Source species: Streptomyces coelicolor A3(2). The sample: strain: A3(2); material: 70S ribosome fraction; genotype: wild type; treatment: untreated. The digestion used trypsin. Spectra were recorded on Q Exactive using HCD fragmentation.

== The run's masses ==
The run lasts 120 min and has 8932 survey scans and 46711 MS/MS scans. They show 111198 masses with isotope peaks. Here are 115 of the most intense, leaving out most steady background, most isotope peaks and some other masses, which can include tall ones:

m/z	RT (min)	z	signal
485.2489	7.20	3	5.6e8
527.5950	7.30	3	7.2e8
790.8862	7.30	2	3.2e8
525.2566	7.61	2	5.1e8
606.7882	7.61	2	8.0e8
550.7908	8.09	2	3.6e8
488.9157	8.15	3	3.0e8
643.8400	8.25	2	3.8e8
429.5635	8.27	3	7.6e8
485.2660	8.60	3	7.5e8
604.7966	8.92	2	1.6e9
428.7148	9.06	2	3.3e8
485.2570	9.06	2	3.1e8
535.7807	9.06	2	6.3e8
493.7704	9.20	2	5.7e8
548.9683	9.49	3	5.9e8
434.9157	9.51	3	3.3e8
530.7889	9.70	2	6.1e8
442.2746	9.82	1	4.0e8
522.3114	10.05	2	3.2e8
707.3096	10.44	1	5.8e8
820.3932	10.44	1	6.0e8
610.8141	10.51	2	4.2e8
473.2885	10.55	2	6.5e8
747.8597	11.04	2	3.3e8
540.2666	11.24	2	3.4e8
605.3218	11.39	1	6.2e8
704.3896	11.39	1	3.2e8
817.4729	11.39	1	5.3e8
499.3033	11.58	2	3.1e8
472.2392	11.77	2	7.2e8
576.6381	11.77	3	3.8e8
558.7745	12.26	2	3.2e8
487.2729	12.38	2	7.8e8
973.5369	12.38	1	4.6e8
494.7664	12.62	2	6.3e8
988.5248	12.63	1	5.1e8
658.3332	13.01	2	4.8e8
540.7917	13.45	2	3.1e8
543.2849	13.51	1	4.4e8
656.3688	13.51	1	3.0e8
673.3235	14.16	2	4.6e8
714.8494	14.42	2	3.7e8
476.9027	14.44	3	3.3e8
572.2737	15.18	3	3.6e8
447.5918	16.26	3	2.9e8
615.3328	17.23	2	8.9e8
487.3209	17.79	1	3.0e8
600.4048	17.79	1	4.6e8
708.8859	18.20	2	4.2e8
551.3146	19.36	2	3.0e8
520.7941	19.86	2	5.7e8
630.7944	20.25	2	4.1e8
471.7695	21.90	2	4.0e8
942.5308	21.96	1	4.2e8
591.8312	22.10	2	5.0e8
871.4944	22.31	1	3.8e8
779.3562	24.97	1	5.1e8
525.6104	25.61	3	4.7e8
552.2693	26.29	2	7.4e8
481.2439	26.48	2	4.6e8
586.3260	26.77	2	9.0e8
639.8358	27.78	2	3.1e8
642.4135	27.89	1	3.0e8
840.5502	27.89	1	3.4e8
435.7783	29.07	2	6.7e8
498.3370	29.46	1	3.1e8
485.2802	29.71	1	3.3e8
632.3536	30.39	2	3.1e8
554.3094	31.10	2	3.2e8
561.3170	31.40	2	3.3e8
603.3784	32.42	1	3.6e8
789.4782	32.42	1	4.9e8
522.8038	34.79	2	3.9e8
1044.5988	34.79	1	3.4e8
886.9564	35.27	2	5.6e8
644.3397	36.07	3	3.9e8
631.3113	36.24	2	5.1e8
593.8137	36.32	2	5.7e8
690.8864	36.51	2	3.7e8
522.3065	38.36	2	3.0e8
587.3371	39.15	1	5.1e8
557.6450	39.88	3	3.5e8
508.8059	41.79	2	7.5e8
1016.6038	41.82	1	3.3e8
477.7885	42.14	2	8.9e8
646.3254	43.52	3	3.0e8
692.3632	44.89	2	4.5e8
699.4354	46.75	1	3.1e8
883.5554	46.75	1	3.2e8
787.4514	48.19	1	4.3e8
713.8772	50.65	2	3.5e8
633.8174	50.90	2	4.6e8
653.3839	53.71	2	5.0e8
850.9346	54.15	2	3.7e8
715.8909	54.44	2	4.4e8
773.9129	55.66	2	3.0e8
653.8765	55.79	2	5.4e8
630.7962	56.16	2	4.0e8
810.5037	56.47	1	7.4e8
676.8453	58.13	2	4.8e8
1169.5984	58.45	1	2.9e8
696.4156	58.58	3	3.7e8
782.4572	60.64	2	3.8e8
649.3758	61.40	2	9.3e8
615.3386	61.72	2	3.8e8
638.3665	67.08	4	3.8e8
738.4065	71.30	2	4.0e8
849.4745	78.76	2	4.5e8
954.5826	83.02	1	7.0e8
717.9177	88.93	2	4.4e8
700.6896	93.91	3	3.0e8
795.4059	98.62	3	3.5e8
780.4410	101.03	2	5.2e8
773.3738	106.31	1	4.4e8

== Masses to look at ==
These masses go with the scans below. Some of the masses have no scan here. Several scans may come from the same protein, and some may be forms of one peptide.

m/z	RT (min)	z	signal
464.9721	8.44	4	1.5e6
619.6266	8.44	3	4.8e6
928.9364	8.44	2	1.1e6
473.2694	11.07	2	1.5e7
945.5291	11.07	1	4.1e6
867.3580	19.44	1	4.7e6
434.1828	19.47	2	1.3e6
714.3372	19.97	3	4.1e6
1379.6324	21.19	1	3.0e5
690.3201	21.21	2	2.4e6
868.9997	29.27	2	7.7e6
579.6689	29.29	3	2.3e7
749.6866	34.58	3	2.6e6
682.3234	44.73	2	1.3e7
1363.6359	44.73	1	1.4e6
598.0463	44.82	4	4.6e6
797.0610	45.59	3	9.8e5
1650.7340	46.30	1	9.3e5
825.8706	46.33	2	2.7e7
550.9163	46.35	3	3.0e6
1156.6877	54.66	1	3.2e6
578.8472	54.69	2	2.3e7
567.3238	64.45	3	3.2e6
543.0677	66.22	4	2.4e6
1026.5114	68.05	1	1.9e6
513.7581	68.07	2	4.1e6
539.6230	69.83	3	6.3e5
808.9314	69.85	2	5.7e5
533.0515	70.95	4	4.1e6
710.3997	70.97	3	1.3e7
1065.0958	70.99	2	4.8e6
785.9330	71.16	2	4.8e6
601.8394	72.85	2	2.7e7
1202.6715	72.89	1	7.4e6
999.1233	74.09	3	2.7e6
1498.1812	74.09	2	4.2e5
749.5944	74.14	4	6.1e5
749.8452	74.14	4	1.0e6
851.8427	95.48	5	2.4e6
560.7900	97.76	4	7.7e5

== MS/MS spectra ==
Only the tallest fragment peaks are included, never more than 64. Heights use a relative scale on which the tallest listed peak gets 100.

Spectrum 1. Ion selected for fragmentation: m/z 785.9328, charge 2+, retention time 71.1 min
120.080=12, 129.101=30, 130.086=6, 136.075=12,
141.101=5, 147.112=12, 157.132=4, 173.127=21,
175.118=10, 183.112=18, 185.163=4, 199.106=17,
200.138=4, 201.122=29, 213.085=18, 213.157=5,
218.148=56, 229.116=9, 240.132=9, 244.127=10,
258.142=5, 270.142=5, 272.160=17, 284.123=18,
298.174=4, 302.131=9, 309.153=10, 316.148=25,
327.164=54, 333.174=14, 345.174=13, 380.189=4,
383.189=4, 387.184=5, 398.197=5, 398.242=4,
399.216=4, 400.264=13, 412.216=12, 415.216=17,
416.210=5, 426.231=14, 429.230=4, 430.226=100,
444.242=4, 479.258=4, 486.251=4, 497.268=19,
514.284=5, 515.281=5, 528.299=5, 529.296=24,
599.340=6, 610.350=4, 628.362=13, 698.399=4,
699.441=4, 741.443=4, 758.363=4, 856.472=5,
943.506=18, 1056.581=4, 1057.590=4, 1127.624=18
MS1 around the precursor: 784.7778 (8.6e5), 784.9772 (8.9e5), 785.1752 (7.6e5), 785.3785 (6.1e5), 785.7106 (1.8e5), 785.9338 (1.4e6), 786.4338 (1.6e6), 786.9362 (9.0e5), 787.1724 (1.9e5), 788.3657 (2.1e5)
Assignment: SGVTVAISDIVVPDAK
Probability correct: 0.99
Other candidates: none found
Protein: DNA-directed RNA polymerase subunit beta' (rpoC, Q8CJT1)
Ion assignments:
y(1)	147.112
y(2)	218.148
y(3)	333.174
y(4)	430.226
y(5)	529.296
y(7)	741.443
y(8)	856.472
y(10)	1056.581
y(11)	1127.624
b(3)	244.127
b(4)	345.174
b(5)	444.242
b(6)	515.281
b(7)	628.362
b(10)	943.506
y(1)-18	129.101
y(1)-17	130.086
y(2)-18	200.138
y(2)-17	201.122
y(3)-17	316.148
y(4)-18	412.216
b(4)-18	327.164
b(5)-18	426.231
b(6)-18	497.268
b(7)-18	610.350
IV-28 internal	185.163
PD internal	213.085
IV internal	213.157
DI internal	229.116
GVT-18 internal	240.132
GVT internal	258.142
TVA internal	272.160
PDA internal	284.123
VPDA internal	383.189
AISD internal	387.184
SDIV internal	415.216
ISDI internal	429.230
y(10) 13C	1057.590

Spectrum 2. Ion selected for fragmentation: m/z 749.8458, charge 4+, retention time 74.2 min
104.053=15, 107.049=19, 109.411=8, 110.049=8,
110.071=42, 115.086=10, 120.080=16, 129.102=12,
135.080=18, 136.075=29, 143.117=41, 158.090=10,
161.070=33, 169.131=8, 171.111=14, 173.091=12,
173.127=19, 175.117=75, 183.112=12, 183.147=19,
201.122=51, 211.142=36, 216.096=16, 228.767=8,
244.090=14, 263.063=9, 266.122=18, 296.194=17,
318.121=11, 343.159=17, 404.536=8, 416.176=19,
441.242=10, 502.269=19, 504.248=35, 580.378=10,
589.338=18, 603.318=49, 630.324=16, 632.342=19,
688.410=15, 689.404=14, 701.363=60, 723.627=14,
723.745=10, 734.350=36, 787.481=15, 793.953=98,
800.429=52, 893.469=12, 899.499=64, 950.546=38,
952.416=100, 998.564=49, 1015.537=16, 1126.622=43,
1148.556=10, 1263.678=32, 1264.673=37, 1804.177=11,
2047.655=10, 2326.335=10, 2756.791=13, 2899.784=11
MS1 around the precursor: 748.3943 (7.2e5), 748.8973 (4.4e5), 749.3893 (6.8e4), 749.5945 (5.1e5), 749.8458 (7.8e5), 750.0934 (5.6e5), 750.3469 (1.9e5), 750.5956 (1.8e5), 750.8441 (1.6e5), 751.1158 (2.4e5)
Assignment: ATNEVAEAMNDNFPKTNPVSMMVNSGAR at M+1
Probability correct: 0.85
Other candidates: none found
Protein: DNA-directed RNA polymerase subunit beta' (rpoC, Q8CJT1)
Ion assignments:
y(1)	175.117
y(5)	504.248
y(6)	603.318
y(7)	734.350
y(9)	952.416
y(11)	1148.556
b(2)	173.091
b(4)	416.176
y(1)-17	158.090
SGA internal	216.096
NEV internal	343.159
PKTN internal	441.242
immonium M	104.053
immonium F	120.080

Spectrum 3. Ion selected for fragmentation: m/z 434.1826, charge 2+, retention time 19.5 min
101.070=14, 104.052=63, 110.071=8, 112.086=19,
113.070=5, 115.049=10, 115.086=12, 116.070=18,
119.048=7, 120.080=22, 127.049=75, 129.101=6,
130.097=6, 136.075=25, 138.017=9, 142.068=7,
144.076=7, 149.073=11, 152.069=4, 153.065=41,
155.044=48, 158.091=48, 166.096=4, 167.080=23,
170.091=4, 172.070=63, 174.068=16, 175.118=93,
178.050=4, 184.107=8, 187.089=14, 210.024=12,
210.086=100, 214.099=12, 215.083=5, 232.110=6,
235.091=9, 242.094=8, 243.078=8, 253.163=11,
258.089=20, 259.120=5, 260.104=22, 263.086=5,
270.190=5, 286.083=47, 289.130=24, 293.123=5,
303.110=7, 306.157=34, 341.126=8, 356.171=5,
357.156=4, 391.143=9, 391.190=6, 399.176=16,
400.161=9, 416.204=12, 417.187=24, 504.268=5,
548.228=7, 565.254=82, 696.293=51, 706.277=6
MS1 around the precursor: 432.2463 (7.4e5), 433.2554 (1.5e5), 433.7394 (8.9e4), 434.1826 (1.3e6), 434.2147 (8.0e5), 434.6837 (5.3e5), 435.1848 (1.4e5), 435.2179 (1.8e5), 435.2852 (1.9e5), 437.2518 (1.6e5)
Assignment: GNMMQMR
Probability correct: 0.85
Other candidates: none found
Protein: DNA-directed RNA polymerase subunit beta' (rpoC, Q8CJT1)
Ion assignments:
y(1)	175.118
y(2)	306.157
y(4)	565.254
y(5)	696.293
b(2)	172.070
b(3)	303.110
y(1)-17	158.091
y(2)-17	289.130
y(3)-18	416.204
y(3)-17	417.187
y(4)-17	548.228
b(2)-17	155.044
b(3)-17	286.083
a(2)	144.076
MQ-28 internal	232.110
MM-28 internal	235.091
MQ internal	260.104
MM internal	263.086
MMQ internal	391.143
immonium Q	101.070
immonium M	104.052
immonium R-17	112.086

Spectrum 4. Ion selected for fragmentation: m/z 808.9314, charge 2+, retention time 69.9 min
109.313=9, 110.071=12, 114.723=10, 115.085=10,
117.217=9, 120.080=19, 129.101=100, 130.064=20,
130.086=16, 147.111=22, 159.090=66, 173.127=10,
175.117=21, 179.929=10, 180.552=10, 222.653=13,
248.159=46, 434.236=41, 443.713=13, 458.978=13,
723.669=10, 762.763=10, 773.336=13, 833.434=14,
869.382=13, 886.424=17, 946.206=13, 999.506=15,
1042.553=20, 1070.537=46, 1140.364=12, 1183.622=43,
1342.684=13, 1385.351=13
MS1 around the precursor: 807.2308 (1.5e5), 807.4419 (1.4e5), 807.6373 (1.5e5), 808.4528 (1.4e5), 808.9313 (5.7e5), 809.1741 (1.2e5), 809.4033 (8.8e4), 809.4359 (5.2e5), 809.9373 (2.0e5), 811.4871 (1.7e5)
Assignment: EERTQELIAIWTK
Probability correct: 0.99
Other candidates: none found
Protein: DNA-directed RNA polymerase subunit beta' (rpoC, Q8CJT1)
Ion assignments:
y(1)	147.111
y(2)	248.159
y(3)	434.236
b(6)	773.336
b(7)	886.424
b(7)^2	443.713
b(8)	999.506
b(9)	1070.537
b(10)	1183.622
y(1)-18	129.101
y(1)-17	130.086
immonium W	159.090

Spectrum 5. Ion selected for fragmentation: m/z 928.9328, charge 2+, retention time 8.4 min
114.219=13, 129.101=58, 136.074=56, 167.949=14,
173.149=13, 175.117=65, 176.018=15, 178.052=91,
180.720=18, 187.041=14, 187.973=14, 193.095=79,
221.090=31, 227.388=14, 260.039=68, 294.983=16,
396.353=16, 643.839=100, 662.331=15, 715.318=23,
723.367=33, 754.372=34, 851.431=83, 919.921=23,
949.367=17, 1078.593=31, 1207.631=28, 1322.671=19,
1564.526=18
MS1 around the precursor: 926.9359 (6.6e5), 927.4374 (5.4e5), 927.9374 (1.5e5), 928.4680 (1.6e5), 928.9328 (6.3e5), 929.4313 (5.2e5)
Assignment: GYEGQDEKVQKQYER
Probability correct: 0.99
Other candidates: none found
Protein: DNA-directed RNA polymerase subunit beta' (rpoC, Q8CJT1)
Ion assignments:
y(1)	175.117
y(5)	723.367
y(6)	851.431
y(8)	1078.593
y(9)	1207.631
y(10)	1322.671
y(12)^2	754.372
b(2)	221.090
a(2)	193.095
parent-18^2	919.921
immonium Y	136.074

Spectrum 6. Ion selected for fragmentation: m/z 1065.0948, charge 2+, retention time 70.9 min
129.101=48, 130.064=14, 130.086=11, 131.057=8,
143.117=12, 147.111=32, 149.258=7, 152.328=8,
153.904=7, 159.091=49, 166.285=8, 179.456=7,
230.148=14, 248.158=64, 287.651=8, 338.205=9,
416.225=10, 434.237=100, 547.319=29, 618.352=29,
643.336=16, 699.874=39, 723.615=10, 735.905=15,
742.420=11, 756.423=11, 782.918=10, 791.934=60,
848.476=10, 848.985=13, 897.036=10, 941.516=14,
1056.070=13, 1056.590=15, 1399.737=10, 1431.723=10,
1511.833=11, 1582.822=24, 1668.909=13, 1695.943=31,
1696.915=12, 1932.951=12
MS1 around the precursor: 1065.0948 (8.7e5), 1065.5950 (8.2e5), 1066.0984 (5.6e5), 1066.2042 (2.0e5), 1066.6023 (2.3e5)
Relative to scan 4, this peptide measures about 512.33 Da heavier. Recurring here: that scan's y(1), y(2) and y(3). Shifted by that mass, divided by the ion's charge: that scan's b(7)^2 to 699.874 (b(12)^2 here), b(8) to 1511.833 (b(13) here), b(10) to 1695.943 (b(15) here).
Assignment: GLITKEERTQELIAIWTK
Probability correct: 0.90
Other candidates: none found
Protein: DNA-directed RNA polymerase subunit beta' (rpoC, Q8CJT1)
Ion assignments:
y(1)	147.111
y(2)	248.158
y(3)	434.237
y(4)	547.319
y(5)	618.352
b(11)^2	643.336
b(12)^2	699.874
b(13)	1511.833
b(13)^2	756.423
b(14)^2	791.934
b(15)	1695.943
b(15)^2	848.476
b(16)^2	941.516
y(1)-18	129.101
y(1)-17	130.086
y(2)-18	230.148
y(3)-18	416.225
y(12)-17^2	735.905
b(14)-18^2	782.918
a(2)	143.117
parent-18^2	1056.070
parent-17^2	1056.590
immonium W	159.091
b(15)^2 13C	848.985

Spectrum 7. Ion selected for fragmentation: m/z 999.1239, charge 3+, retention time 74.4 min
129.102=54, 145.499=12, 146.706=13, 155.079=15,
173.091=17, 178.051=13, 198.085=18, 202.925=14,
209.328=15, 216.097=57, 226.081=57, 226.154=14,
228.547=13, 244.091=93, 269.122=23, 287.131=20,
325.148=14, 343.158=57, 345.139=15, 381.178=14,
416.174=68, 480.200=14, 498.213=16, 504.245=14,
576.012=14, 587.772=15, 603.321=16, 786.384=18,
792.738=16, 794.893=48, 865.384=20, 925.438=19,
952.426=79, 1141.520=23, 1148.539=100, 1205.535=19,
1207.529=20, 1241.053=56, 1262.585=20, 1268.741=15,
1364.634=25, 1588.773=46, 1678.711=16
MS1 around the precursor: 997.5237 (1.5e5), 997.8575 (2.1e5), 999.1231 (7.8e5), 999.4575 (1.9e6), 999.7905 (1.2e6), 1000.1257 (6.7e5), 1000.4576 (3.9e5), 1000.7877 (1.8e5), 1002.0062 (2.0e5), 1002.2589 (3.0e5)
Assignment: ATNEVAEAMNDNFPKTNPVSMMVNSGAR
Probability correct: 0.90
Other candidates: none found
Protein: DNA-directed RNA polymerase subunit beta' (rpoC, Q8CJT1)
Ion assignments:
y(5)	504.245
y(6)	603.321
y(8)	865.384
y(9)	952.426
y(11)	1148.539
y(12)	1262.585
y(15)	1588.773
y(15)^2	794.893
y(17)^2	925.438
y(22)^2	1205.535
y(23)^2	1241.053
b(2)	173.091
b(3)	287.131
b(4)	416.174
y(15)-17^2	786.384
b(2)-18	155.079
b(3)-18	269.122
b(5)-17	498.213
TN-18 internal	198.085
TN internal	216.097
NE-18 internal	226.081
PK internal	226.154
NE internal	244.091
NEV-18 internal	325.148
NEV internal	343.158
TNE internal	345.139

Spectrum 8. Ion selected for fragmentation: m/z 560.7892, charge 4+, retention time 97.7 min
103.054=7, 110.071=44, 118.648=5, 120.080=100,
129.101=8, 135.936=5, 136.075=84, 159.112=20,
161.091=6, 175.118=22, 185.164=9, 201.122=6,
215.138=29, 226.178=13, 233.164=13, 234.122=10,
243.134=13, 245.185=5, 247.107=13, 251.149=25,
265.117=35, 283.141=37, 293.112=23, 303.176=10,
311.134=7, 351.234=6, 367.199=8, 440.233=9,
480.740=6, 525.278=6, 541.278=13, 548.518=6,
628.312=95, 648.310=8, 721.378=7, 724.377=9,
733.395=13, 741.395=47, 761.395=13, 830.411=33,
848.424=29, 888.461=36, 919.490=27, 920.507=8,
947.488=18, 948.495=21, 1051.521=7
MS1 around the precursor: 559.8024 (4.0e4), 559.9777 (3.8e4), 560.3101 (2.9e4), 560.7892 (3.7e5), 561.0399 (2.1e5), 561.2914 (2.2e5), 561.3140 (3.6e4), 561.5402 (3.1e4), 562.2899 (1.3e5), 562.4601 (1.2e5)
Assignment: ASFREGLSVLEYFISTHGAR
Probability correct: 0.99
Other candidates: none found
Protein: DNA-directed RNA polymerase subunit beta' (rpoC, Q8CJT1)
Ion assignments:
y(1)	175.118
y(3)	303.176
y(4)	440.233
y(5)	541.278
y(6)	628.312
y(7)	741.395
y(8)	888.461
y(9)	1051.521
b(6)	648.310
b(7)	761.395
b(8)	848.424
b(9)	947.488
y(7)-17	724.377
b(8)-18	830.411
a(7)	733.395
a(9)	919.490
LS internal	201.122
LE-28 internal	215.138
LE internal	243.134
EY-28 internal	265.117
EY internal	293.112
immonium H	110.071
immonium F	120.080
immonium Y	136.075
b(9) 13C	948.495

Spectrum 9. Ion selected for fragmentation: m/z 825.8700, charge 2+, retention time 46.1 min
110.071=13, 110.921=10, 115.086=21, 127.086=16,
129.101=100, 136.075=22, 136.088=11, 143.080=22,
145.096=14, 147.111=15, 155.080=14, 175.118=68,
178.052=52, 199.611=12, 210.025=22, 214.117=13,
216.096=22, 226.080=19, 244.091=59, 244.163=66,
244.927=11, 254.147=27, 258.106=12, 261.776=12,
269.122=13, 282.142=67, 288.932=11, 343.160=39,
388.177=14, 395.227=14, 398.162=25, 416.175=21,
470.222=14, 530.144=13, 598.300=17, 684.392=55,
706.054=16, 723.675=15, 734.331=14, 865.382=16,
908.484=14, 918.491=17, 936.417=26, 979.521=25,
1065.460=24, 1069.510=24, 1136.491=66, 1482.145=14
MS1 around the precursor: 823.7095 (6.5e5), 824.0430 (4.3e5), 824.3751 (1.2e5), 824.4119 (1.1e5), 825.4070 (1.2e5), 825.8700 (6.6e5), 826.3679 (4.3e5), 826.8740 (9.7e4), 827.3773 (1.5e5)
Assignment: ATNEVAEAMNDNFPK
Probability correct: 0.99
Other candidates: none found
Protein: DNA-directed RNA polymerase subunit beta' (rpoC, Q8CJT1)
Ion assignments:
y(1)	147.111
y(2)	244.163
y(7)	865.382
y(8)	936.417
y(9)	1065.460
y(10)	1136.491
b(4)	416.175
y(1)-18	129.101
b(2)-18	155.080
b(3)-18	269.122
b(4)-18	398.162
a(2)	145.096
a(4)	388.177
NEV internal	343.160

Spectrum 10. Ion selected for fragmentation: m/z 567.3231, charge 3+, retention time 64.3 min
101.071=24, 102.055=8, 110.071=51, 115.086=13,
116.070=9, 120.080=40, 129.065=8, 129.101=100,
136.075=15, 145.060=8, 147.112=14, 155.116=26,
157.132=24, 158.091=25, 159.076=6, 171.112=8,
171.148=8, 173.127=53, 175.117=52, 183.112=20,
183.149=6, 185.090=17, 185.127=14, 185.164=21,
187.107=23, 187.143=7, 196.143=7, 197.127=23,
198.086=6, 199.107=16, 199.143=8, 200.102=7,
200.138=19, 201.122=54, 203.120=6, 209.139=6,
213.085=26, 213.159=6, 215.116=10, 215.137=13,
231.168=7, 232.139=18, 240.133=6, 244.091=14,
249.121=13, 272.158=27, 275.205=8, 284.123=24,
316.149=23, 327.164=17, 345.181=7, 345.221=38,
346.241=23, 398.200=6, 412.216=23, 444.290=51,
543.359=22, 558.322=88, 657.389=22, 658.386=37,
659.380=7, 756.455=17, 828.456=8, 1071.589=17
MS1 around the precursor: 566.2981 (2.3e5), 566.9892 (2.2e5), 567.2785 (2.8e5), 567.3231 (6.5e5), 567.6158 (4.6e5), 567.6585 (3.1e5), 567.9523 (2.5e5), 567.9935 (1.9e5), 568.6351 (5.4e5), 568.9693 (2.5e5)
Assignment: SGVTVAISDIVVPDAKK at M+1
Probability correct: 0.99
Other candidates: none found
Protein: DNA-directed RNA polymerase subunit beta' (rpoC, Q8CJT1)
Ion assignments:
y(1)	147.112
y(2)	275.205
y(3)	346.241
y(5)	558.322
y(6)	657.389
y(7)	756.455
y(10)	1071.589
b(2)	145.060
y(1)-18	129.101
b(4)-18	327.164

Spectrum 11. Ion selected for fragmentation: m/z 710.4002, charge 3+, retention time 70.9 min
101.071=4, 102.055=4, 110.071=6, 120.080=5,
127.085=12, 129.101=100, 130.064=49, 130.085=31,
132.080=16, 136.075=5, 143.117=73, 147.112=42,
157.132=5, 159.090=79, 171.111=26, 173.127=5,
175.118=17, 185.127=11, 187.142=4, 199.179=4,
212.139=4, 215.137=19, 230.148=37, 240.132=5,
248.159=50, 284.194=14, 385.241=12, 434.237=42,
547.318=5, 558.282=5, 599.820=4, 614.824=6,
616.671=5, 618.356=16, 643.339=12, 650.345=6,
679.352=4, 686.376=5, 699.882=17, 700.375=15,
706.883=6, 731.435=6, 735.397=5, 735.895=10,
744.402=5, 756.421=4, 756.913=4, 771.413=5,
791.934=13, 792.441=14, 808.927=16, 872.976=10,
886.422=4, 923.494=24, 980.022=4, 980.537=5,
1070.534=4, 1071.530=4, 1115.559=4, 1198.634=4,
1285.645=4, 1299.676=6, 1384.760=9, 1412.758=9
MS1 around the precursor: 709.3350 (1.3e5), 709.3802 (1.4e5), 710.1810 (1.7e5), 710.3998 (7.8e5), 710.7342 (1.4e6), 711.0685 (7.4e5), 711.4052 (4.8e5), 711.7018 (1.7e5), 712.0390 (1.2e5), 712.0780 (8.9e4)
The same neutral mass as scan 6, at another charge and at about the same time. The peaks in common include that scan's b(12)^2, b(13)^2, b(14)^2, y(1), y(2), y(3), y(4) and y(5).
Assignment: GLITKEERTQELIAIWTK
Probability correct: 0.99
Other candidates: none found
Protein: DNA-directed RNA polymerase subunit beta' (rpoC, Q8CJT1)
Ion assignments:
y(1)	147.112
y(2)	248.159
y(3)	434.237
y(4)	547.318
y(5)	618.356
y(6)	731.435
y(12)^2	744.402
y(13)^2	808.927
y(14)^2	872.976
y(15)^2	923.494
b(2)	171.111
b(3)	284.194
b(4)	385.241
b(7)	771.413
b(11)^2	643.339
b(12)^2	699.882
b(13)^2	756.421
b(14)^2	791.934
y(1)-18	129.101
y(1)-17	130.085
y(2)-18	230.148
y(12)-18^2	735.397
y(12)-17^2	735.895
a(2)	143.117
IA-28 internal	157.132
IA internal	185.127
IT-28 internal	187.142
IT internal	215.137
immonium Q	101.071
immonium E	102.055
immonium W	159.090
b(14)^2 13C	792.441

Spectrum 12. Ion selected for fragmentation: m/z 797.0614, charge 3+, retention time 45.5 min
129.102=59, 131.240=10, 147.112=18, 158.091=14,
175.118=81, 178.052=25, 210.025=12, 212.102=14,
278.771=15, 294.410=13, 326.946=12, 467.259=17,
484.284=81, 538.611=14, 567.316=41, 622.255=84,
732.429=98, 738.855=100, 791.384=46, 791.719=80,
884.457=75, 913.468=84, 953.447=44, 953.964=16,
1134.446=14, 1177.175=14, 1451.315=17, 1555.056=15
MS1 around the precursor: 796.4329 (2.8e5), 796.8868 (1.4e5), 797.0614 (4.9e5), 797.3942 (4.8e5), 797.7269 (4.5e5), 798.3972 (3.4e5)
Assignment: RLVDVSQDVIIREEDC(cam)GTER
Probability correct: 0.60
Other candidates: none found
Protein: DNA-directed RNA polymerase subunit beta' (rpoC, Q8CJT1), if the peptide is right
Ion assignments:
y(1)	175.118
y(5)	622.255
y(12)^2	738.855
y(16)^2	953.447
b(4)	484.284
b(8)	913.468
b(15)^2	884.457
y(1)-17	158.091
y(9)-17	1134.446
b(4)-17	467.259
parent-17^3	791.384
parent-17^3 13C	791.719

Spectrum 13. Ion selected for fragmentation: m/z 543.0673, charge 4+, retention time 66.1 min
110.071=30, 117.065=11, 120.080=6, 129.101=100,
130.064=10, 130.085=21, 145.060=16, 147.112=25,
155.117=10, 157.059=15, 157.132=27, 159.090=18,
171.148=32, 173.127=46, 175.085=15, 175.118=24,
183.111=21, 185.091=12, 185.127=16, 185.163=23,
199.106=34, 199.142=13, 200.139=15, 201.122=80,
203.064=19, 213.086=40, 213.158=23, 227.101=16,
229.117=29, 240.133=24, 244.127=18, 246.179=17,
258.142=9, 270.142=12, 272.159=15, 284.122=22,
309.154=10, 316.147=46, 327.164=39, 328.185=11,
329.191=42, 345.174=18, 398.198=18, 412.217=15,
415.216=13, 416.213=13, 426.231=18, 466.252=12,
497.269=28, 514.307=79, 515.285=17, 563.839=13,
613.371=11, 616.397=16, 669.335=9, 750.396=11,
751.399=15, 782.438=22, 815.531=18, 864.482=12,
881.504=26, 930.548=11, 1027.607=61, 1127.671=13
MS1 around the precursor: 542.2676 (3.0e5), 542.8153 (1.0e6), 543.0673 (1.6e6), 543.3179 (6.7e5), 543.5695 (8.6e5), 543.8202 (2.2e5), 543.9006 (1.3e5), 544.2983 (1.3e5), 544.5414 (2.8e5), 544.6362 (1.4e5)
Assignment: SGVTVAISDIVVPDAKKEIVK at M+1
Probability correct: 0.99
Other candidates: none found
Protein: DNA-directed RNA polymerase subunit beta' (rpoC, Q8CJT1)
Ion assignments:
y(1)	147.112
y(2)	246.179
y(5)	616.397
y(7)	815.531
y(8)	930.548
y(9)	1027.607
y(9)^2	514.307
y(10)^2	563.839
y(11)^2	613.371
b(2)	145.060
b(3)	244.127
b(4)	345.174
b(6)	515.285
y(1)-18	129.101
y(1)-17	130.085
b(4)-18	327.164
b(5)-18	426.231
b(6)-18	497.269
a(2)	117.065
GVT-18 internal	240.133
GVT internal	258.142
TVA internal	272.159
PDA internal	284.122
ISD internal	316.147
DIV internal	328.185
PDAK internal	412.217
SDIV internal	415.216

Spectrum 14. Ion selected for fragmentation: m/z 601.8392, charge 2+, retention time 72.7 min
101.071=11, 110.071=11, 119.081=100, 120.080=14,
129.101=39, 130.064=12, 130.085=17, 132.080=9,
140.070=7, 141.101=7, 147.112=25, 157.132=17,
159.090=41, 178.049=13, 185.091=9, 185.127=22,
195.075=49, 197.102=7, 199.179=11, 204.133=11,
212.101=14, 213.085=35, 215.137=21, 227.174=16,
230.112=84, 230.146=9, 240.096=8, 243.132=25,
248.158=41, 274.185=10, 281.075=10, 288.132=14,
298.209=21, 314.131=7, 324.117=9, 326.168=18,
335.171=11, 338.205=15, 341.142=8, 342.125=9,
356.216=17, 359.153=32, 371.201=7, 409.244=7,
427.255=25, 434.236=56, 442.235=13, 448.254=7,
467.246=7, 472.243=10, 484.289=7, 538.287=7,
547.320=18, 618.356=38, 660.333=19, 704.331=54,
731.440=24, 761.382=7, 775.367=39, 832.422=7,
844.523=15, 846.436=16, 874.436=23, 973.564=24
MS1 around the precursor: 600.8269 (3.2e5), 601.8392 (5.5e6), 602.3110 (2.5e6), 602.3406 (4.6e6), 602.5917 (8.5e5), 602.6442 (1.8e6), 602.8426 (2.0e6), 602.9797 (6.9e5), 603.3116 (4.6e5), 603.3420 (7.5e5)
Compared with scan 4, the neutral mass is about 414.18 Da lighter. Shared peaks include that scan's y(1), y(2) and y(3). Shifted by that mass: that scan's b(6) to 359.153 (b(3) here).
Assignment: TQELIAIWTK
Probability correct: 0.99
Other candidates: none found
Protein: DNA-directed RNA polymerase subunit beta' (rpoC, Q8CJT1)
Ion assignments:
y(1)	147.112
y(2)	248.158
y(3)	434.236
y(4)	547.320
y(5)	618.356
y(6)	731.440
y(7)	844.523
y(8)	973.564
b(2)	230.112
b(3)	359.153
y(1)-18	129.101
y(1)-17	130.085
y(2)-18	230.146
b(2)-18	212.101
b(2)-17	213.085
b(3)-18	341.142
b(3)-17	342.125
LIA internal	298.209
ELI-18 internal	338.205
ELI internal	356.216
ELIA internal	427.255
IAIW internal	484.289
immonium Q	101.071
immonium W	159.090
Probable co-eluting peptide: GRLDFDAVVATPDLMGK, 3+, precursor 602.31. Ions: y(2) 204.133, y(3) 335.171, b(4) 442.235, y(4) 448.254, y(6) 660.333, b(6) 704.331, y(7) 761.382, b(7) 775.367, y(8) 832.422, b(8) 874.436

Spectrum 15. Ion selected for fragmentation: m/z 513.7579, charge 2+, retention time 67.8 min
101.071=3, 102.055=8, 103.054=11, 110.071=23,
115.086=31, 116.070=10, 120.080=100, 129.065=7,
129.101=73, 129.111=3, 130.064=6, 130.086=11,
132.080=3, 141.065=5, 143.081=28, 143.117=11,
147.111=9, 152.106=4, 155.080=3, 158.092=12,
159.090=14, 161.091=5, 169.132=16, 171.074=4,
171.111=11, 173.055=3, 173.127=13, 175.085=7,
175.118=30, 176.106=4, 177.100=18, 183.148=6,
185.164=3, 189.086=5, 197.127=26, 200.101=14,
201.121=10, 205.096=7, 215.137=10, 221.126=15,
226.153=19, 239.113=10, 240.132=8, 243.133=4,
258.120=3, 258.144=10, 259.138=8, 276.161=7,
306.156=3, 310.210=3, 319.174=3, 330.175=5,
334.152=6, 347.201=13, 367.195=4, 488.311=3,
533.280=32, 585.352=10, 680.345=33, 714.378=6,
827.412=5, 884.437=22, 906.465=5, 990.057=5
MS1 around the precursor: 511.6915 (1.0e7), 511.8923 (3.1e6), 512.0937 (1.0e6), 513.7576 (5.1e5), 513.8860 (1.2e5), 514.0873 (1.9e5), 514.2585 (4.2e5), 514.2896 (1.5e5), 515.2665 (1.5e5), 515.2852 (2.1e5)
Assignment: AAGFFWATR
Probability correct: 0.99
Other candidates: none found
Protein: DNA-directed RNA polymerase subunit beta' (rpoC, Q8CJT1)
Ion assignments:
y(1)	175.118
y(2)	276.161
y(3)	347.201
y(4)	533.280
y(5)	680.345
y(6)	827.412
y(7)	884.437
b(2)	143.081
b(3)	200.101
y(1)-17	158.092
y(2)-17	259.138
y(3)-17	330.175
a(2)	115.086
AG-28 internal	101.071
AG internal	129.065
GF-28 internal	177.100
GF internal	205.096
WA internal	258.120
FW-28 internal	306.156
FW internal	334.152
immonium F	120.080
immonium R	129.111
immonium W	159.090

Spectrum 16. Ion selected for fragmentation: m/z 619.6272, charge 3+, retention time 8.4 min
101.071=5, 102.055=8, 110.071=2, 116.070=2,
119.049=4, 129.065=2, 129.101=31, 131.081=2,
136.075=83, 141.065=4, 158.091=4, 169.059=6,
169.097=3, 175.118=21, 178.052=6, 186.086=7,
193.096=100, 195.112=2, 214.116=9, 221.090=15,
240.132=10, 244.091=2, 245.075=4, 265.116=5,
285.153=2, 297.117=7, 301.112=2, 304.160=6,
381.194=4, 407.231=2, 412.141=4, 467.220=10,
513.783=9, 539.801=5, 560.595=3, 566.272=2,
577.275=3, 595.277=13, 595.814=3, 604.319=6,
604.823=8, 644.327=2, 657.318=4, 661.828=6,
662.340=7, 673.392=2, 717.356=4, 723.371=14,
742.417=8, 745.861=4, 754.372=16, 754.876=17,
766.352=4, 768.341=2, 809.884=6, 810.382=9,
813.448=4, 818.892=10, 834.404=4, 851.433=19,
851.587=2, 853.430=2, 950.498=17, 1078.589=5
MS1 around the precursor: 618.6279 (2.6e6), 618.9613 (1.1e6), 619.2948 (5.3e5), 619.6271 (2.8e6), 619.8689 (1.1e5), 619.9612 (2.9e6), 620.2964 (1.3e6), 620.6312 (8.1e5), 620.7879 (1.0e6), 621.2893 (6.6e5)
Same neutral mass as scan 5, in a different charge state and at about the same time. Shared peaks include that scan's b(2), y(1), y(5), y(6), y(8) and y(12)^2.
Assignment: GYEGQDEKVQKQYER
Probability correct: 0.99
Other candidates: none found
Protein: DNA-directed RNA polymerase subunit beta' (rpoC, Q8CJT1)
Ion assignments:
y(1)	175.118
y(2)	304.160
y(3)	467.220
y(4)	595.277
y(5)	723.371
y(6)	851.433
y(7)	950.498
y(8)	1078.589
y(8)^2	539.801
y(9)^2	604.319
y(10)^2	661.828
y(12)^2	754.372
y(13)^2	818.892
b(2)	221.090
y(1)-17	158.091
y(4)-18	577.275
y(6)-17	834.404
y(9)-17^2	595.814
y(11)-17^2	717.356
y(12)-17^2	745.861
y(13)-18^2	809.884
y(13)-17^2	810.382
a(2)	193.096
GQ internal	186.086
QD internal	244.091
DE internal	245.075
GQD internal	301.112
immonium Q	101.071
immonium E	102.055
immonium Y	136.075
y(9)^2 13C	604.823
y(12)^2 13C	754.876

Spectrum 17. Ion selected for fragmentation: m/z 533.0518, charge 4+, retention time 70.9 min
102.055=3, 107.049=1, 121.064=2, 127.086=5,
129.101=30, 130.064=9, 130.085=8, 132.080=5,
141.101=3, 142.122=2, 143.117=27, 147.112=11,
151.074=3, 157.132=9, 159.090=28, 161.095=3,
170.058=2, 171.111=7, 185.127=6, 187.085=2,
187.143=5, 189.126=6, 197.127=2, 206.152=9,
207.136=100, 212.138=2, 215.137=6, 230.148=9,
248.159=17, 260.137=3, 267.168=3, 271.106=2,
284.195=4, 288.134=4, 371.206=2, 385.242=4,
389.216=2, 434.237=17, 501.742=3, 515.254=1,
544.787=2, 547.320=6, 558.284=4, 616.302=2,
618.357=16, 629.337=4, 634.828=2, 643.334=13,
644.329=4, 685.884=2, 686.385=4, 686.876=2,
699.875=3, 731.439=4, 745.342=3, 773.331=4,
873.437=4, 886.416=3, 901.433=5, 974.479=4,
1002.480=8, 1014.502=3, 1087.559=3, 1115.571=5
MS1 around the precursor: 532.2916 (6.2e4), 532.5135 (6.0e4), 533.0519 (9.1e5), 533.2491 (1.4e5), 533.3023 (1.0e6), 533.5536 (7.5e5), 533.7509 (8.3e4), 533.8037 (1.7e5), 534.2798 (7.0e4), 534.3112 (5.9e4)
Same neutral mass as scan 11, in a different charge state and at about the same time. The peaks in common include that scan's b(11)^2, b(12)^2, y(1), y(2), y(3), y(4), y(5) and y(6).
Assignment: GLITKEERTQELIAIWTK
Probability correct: 0.99
Other candidates: none found
Protein: DNA-directed RNA polymerase subunit beta' (rpoC, Q8CJT1)
Ion assignments:
y(1)	147.112
y(2)	248.159
y(3)	434.237
y(4)	547.320
y(5)	618.357
y(6)	731.439
b(2)	171.111
b(3)	284.195
b(4)	385.242
b(11)^2	643.334
b(12)^2	699.875
y(1)-18	129.101
y(1)-17	130.085
y(2)-18	230.148
b(11)-17^2	634.828
a(2)	143.117
AIW internal	371.206
ERTQ internal	515.254
immonium E	102.055
immonium W	159.090

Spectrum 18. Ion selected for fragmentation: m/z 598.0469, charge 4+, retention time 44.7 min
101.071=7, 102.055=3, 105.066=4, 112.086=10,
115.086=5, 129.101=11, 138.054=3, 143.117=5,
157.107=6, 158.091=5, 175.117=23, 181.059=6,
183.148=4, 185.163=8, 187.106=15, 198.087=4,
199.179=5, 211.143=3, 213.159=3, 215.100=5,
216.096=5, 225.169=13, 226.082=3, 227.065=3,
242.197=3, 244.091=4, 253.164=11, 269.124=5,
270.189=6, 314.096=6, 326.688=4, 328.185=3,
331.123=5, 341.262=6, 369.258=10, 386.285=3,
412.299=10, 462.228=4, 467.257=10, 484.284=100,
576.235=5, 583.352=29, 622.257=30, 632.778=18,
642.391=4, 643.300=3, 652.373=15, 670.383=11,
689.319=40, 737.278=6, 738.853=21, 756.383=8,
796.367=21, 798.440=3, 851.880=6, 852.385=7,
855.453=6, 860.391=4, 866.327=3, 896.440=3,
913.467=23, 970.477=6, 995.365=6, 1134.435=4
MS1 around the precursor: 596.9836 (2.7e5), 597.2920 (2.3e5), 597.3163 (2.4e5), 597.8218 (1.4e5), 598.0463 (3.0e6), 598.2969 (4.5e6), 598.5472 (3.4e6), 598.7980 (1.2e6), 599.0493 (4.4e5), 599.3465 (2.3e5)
Assignment: RLVDVSQDVIIREEDC(cam)GTER
Probability correct: 0.99
Other candidates: none found
Protein: DNA-directed RNA polymerase subunit beta' (rpoC, Q8CJT1)
Ion assignments:
y(1)	175.117
y(4)	462.228
y(5)	622.257
y(6)	737.278
y(7)	866.327
y(8)	995.365
y(9)^2	576.235
y(10)^2	632.778
y(11)^2	689.319
y(12)^2	738.853
y(13)^2	796.367
y(14)^2	860.391
b(2)	270.189
b(3)	369.258
b(4)	484.284
b(5)	583.352
b(6)	670.383
b(7)	798.440
b(8)	913.467
y(1)-18	157.107
y(1)-17	158.091
y(9)-17	1134.435
y(14)-17^2	851.880
b(2)-17	253.164
b(4)-17	467.257
b(6)-18	652.373
b(6)-18^2	326.688
b(8)-17	896.440
a(2)	242.197
a(3)	341.262
a(6)	642.391
LV-28 internal	185.163
VS internal	187.106
SQ-18 internal	198.087
LV internal	213.159
VD internal	215.100
SQ internal	216.096
QD internal	244.091
LVD internal	328.185
SQD internal	331.123
immonium Q	101.071
immonium E	102.055
immonium R-17	112.086
y(14)-17^2 13C	852.385

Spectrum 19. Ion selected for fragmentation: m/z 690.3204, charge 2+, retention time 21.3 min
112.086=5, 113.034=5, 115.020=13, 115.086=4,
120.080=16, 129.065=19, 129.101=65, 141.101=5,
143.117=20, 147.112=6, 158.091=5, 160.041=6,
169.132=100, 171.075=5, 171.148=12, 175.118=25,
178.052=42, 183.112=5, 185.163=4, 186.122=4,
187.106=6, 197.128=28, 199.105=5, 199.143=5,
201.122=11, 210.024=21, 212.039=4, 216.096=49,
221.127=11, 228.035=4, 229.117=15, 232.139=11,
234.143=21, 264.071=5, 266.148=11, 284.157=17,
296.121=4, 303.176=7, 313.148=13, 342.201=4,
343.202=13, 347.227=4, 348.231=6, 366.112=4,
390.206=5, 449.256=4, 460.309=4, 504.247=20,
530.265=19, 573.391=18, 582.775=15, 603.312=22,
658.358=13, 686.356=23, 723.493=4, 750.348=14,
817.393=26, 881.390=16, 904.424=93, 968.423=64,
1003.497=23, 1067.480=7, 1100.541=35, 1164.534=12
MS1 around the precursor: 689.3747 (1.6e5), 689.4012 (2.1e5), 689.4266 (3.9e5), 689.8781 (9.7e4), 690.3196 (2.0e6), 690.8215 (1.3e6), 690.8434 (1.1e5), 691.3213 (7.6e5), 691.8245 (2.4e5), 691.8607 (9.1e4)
Assignment: TNPVSMM(ox)VNSGAR
Probability correct: 0.98
Other candidates: none found
Protein: DNA-directed RNA polymerase subunit beta' (rpoC, Q8CJT1)
Ion assignments:
y(1)	175.118
y(3)	303.176
y(4)	390.206
y(5)	504.247
y(6)	603.312
y(7)	750.348
y(8)	881.390
y(9)	968.423
y(10)	1067.480
y(11)	1164.534
y(11)^2	582.775
b(2)	216.096
b(3)	313.148
y(1)-17	158.091
y(7)-64	686.356
y(8)-64	817.393
y(9)-64	904.424
y(11)-64	1100.541
b(3)-17	296.121
PVS-18 internal	266.148
PVS internal	284.157
SMM(ox) internal	366.112
immonium R-17	112.086

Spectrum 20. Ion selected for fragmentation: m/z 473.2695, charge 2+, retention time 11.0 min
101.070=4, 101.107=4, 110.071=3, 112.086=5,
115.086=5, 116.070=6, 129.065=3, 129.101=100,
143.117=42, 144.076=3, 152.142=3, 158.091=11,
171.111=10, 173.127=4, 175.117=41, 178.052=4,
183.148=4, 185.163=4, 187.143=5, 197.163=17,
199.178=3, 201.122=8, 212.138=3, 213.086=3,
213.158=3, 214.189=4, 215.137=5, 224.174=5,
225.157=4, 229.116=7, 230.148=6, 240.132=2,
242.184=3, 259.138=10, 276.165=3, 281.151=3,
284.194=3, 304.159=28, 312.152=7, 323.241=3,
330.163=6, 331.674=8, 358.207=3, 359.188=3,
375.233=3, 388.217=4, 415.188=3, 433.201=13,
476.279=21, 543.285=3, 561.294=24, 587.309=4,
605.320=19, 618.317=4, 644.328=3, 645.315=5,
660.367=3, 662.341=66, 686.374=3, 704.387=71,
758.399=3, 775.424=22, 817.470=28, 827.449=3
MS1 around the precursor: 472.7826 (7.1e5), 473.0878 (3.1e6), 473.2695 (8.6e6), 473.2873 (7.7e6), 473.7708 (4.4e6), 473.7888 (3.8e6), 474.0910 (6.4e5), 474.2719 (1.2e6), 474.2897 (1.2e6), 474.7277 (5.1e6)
Against scan 11, this peptide measures about 1183.65 Da lighter. The peaks in common include scan 11's b(2) and b(3). Shifted by that mass, divided by the ion's charge: scan 11's y(14)^2 to 281.151 (y(4)^2 here), y(15)^2 to 331.674 (y(5)^2 here).
Assignment: GLITKEER
Probability correct: 0.99
Other candidates: none found
Protein: DNA-directed RNA polymerase subunit beta' (rpoC, Q8CJT1)
Ion assignments:
y(1)	175.117
y(2)	304.159
y(3)	433.201
y(4)	561.294
y(4)^2	281.151
y(5)	662.341
y(5)^2	331.674
y(6)	775.424
y(6)^2	388.217
b(2)	171.111
b(3)	284.194
y(1)-17	158.091
y(3)-18	415.188
y(4)-18	543.285
y(5)-18	644.328
y(5)-17	645.315
y(6)-17	758.399
a(2)	143.117
IT-28 internal	187.143
TK-18 internal	212.138
IT internal	215.137
TK internal	230.148
TKE internal	359.188
immonium K	101.107
immonium R-17	112.086
Probable co-eluting peptide: KIVETVTR, 2+, precursor 473.29. Ions: b(2) 242.184, y(2) 276.165, y(3) 375.233, y(4) 476.279, y(5) 605.320, y(6) 704.387, y(7) 817.470

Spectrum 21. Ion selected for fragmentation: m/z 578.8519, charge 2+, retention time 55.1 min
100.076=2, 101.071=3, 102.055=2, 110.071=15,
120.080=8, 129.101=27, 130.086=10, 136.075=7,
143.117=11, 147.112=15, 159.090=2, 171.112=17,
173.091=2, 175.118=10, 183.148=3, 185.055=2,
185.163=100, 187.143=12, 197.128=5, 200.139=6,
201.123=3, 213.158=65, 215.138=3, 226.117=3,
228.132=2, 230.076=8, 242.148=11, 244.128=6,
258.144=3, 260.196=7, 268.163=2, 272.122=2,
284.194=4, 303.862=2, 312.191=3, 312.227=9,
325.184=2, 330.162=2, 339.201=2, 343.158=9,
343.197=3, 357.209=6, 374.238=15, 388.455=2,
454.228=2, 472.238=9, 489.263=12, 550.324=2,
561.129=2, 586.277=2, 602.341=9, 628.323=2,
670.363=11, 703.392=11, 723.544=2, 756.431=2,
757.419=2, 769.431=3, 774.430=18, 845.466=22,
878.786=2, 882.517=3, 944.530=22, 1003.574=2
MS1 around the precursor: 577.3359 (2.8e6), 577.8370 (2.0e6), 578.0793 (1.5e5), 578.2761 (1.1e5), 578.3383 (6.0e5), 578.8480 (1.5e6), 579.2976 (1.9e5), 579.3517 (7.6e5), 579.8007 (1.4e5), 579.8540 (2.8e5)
Assignment: VIVAATLDNLK
Probability correct: 0.90
Other candidates: none found
Protein: DNA-directed RNA polymerase subunit beta' (rpoC, Q8CJT1)
Ion assignments:
y(1)	147.112
y(2)	260.196
y(3)	374.238
y(4)	489.263
y(5)	602.341
y(6)	703.392
y(7)	774.430
y(8)	845.466
y(9)	944.530
b(2)	213.158
b(3)	312.227
y(1)-18	129.101
y(1)-17	130.086
y(3)-17	357.209
y(4)-17	472.238
y(6)-18^2	343.197
a(2)	185.163
VA-28 internal	143.117
VA internal	171.112
AT internal	173.091
TL-28 internal	187.143
TL-18 internal	197.128
NL-28 internal	200.139
TL internal	215.138
AAT-18 internal	226.117
NL internal	228.132
DN internal	230.076
VAA internal	242.148
AAT internal	244.128
IVA internal	284.194
TLD internal	330.162
LDN internal	343.158

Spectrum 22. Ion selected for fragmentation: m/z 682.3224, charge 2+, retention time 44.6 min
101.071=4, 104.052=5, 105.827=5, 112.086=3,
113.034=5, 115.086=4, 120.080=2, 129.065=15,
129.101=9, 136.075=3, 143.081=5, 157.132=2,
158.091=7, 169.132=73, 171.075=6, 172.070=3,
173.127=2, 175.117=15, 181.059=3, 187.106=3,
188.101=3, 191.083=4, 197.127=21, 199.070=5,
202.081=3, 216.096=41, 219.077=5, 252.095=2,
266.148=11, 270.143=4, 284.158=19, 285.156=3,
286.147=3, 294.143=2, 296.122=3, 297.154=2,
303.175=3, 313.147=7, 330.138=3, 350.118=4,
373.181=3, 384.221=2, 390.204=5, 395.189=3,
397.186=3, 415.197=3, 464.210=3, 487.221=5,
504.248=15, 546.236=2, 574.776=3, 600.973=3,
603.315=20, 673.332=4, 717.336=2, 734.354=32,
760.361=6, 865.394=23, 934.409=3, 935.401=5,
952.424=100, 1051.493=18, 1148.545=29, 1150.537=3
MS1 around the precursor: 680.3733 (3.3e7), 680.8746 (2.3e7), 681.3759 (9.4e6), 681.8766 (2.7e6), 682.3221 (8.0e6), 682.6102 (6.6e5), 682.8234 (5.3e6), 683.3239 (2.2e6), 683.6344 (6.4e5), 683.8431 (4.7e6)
Against scan 19, this peptide measures about 16.00 Da lighter. Recurring here: that scan's b(2), b(3), y(1), y(3), y(4), y(5) and y(6). Shifted by that mass: that scan's y(7) to 734.354, y(8) to 865.394, y(9) to 952.424, y(10) to 1051.493, y(11) to 1148.545.
Assignment: TNPVSMMVNSGAR
Probability correct: 0.99
Other candidates: none found
Protein: DNA-directed RNA polymerase subunit beta' (rpoC, Q8CJT1)
Ion assignments:
y(1)	175.117
y(3)	303.175
y(4)	390.204
y(5)	504.248
y(6)	603.315
y(7)	734.354
y(8)	865.394
y(9)	952.424
y(10)	1051.493
y(11)	1148.545
y(11)^2	574.776
b(2)	216.096
b(3)	313.147
y(1)-17	158.091
y(3)-17	286.147
y(4)-17	373.181
y(5)-17	487.221
y(9)-18	934.409
y(9)-17	935.401
b(2)-17	199.070
b(3)-17	296.122
b(4)-17	395.189
a(2)	188.101
a(3)	285.156
GA-28 internal	101.071
GA internal	129.065
PV-28 internal	169.132
VS internal	187.106
SM-28 internal	191.083
PV internal	197.127
NS internal	202.081
SM internal	219.077
PVS-18 internal	266.148
PVS internal	284.158
NSGA internal	330.138
SMM internal	350.118
PVSM internal	415.197
PVSMM internal	546.236
immonium M	104.052
immonium R-17	112.086

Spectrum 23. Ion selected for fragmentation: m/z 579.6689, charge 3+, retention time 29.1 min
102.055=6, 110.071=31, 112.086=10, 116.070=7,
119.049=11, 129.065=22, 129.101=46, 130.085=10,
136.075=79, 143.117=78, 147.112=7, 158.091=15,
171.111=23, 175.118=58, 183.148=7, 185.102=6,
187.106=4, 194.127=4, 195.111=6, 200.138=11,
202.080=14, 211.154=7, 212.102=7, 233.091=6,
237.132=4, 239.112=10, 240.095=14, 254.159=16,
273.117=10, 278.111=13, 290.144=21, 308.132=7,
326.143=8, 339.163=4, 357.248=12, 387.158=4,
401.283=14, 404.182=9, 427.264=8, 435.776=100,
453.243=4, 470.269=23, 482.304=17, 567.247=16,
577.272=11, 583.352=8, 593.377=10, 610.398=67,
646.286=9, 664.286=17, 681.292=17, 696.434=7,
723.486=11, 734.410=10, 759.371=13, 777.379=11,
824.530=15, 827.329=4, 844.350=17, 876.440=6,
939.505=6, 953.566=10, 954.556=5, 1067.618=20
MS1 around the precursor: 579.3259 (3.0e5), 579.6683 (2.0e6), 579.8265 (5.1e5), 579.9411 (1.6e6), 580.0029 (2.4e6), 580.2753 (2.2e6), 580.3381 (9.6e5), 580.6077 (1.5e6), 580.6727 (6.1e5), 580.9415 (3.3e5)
Assignment: GLVSNAKNETIPRPIK
Probability correct: 0.99
Other candidates: none found
Protein: DNA-directed RNA polymerase subunit beta' (rpoC, Q8CJT1)
Ion assignments:
y(1)	147.112
y(3)	357.248
y(5)	610.398
y(6)	723.486
y(7)	824.530
y(8)	953.566
y(9)	1067.618
y(13)^2	734.410
b(2)	171.111
y(1)-18	129.101
y(1)-17	130.085
y(5)-17	593.377
b(5)-18	453.243
a(2)	143.117
SNA internal	273.117
immonium E	102.055
immonium R-17	112.086
Probable co-eluting peptide: EQVTHSLVYNYNDR, 3+, precursor 579.94. Ions: y(1) 175.118, y(2) 290.144, y(3) 404.182, y(4) 567.247, y(5) 681.292, y(6) 844.350

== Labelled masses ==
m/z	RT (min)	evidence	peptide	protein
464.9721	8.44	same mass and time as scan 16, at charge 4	GYEGQDEKVQKQYER	rpoC
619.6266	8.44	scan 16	GYEGQDEKVQKQYER	rpoC
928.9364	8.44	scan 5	GYEGQDEKVQKQYER	rpoC
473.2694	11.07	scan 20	GLITKEER	rpoC
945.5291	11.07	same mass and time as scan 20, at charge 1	GLITKEER	rpoC
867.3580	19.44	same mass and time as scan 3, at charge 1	GNMMQMR	rpoC
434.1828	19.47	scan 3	GNMMQMR	rpoC
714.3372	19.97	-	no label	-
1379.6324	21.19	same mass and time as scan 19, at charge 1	TNPVSMM(ox)VNSGAR	rpoC
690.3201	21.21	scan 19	TNPVSMM(ox)VNSGAR	rpoC
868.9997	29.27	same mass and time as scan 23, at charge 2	GLVSNAKNETIPRPIK	rpoC
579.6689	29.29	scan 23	GLVSNAKNETIPRPIK	rpoC
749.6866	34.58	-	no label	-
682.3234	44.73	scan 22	TNPVSMMVNSGAR	rpoC
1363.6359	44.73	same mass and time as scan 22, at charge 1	TNPVSMMVNSGAR	rpoC
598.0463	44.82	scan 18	RLVDVSQDVIIREEDC(cam)GTER	rpoC
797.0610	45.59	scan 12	RLVDVSQDVIIREEDC(cam)GTER (uncertain)	rpoC, if the peptide is right
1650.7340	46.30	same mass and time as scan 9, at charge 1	ATNEVAEAMNDNFPK	rpoC
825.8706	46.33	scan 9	ATNEVAEAMNDNFPK	rpoC
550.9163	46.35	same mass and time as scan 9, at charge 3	ATNEVAEAMNDNFPK	rpoC
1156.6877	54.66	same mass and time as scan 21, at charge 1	VIVAATLDNLK	rpoC
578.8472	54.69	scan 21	VIVAATLDNLK	rpoC
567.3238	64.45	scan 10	SGVTVAISDIVVPDAKK at M+1	rpoC
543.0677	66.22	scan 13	SGVTVAISDIVVPDAKKEIVK at M+1	rpoC
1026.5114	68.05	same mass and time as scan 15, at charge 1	AAGFFWATR	rpoC
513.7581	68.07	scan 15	AAGFFWATR	rpoC
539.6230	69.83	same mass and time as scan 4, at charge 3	EERTQELIAIWTK	rpoC
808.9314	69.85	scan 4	EERTQELIAIWTK	rpoC
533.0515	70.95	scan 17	GLITKEERTQELIAIWTK	rpoC
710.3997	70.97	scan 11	GLITKEERTQELIAIWTK	rpoC
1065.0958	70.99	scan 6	GLITKEERTQELIAIWTK	rpoC
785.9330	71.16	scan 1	SGVTVAISDIVVPDAK	rpoC
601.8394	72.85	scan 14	TQELIAIWTK	rpoC
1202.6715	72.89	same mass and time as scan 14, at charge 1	TQELIAIWTK	rpoC
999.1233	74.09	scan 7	ATNEVAEAMNDNFPKTNPVSMMVNSGAR	rpoC
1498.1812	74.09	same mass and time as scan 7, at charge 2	ATNEVAEAMNDNFPKTNPVSMMVNSGAR	rpoC
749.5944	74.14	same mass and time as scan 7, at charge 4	ATNEVAEAMNDNFPKTNPVSMMVNSGAR	rpoC
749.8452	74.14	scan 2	ATNEVAEAMNDNFPKTNPVSMMVNSGAR at M+1	rpoC
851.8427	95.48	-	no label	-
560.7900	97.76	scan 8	ASFREGLSVLEYFISTHGAR	rpoC

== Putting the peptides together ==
- Scans 1, 2, 3, 4, 5, 6, 7, 8, 9, 10, 11, 13, 14, 15, 16, 17, 18, 19, 20, 21, 22 and 23: 17 peptides of DNA-directed RNA polymerase subunit beta' (rpoC, Q8CJT1). These scans cover residues 702-810, 817-852 and 871-890 of its 1299 residues. Scan 12 may belong here too.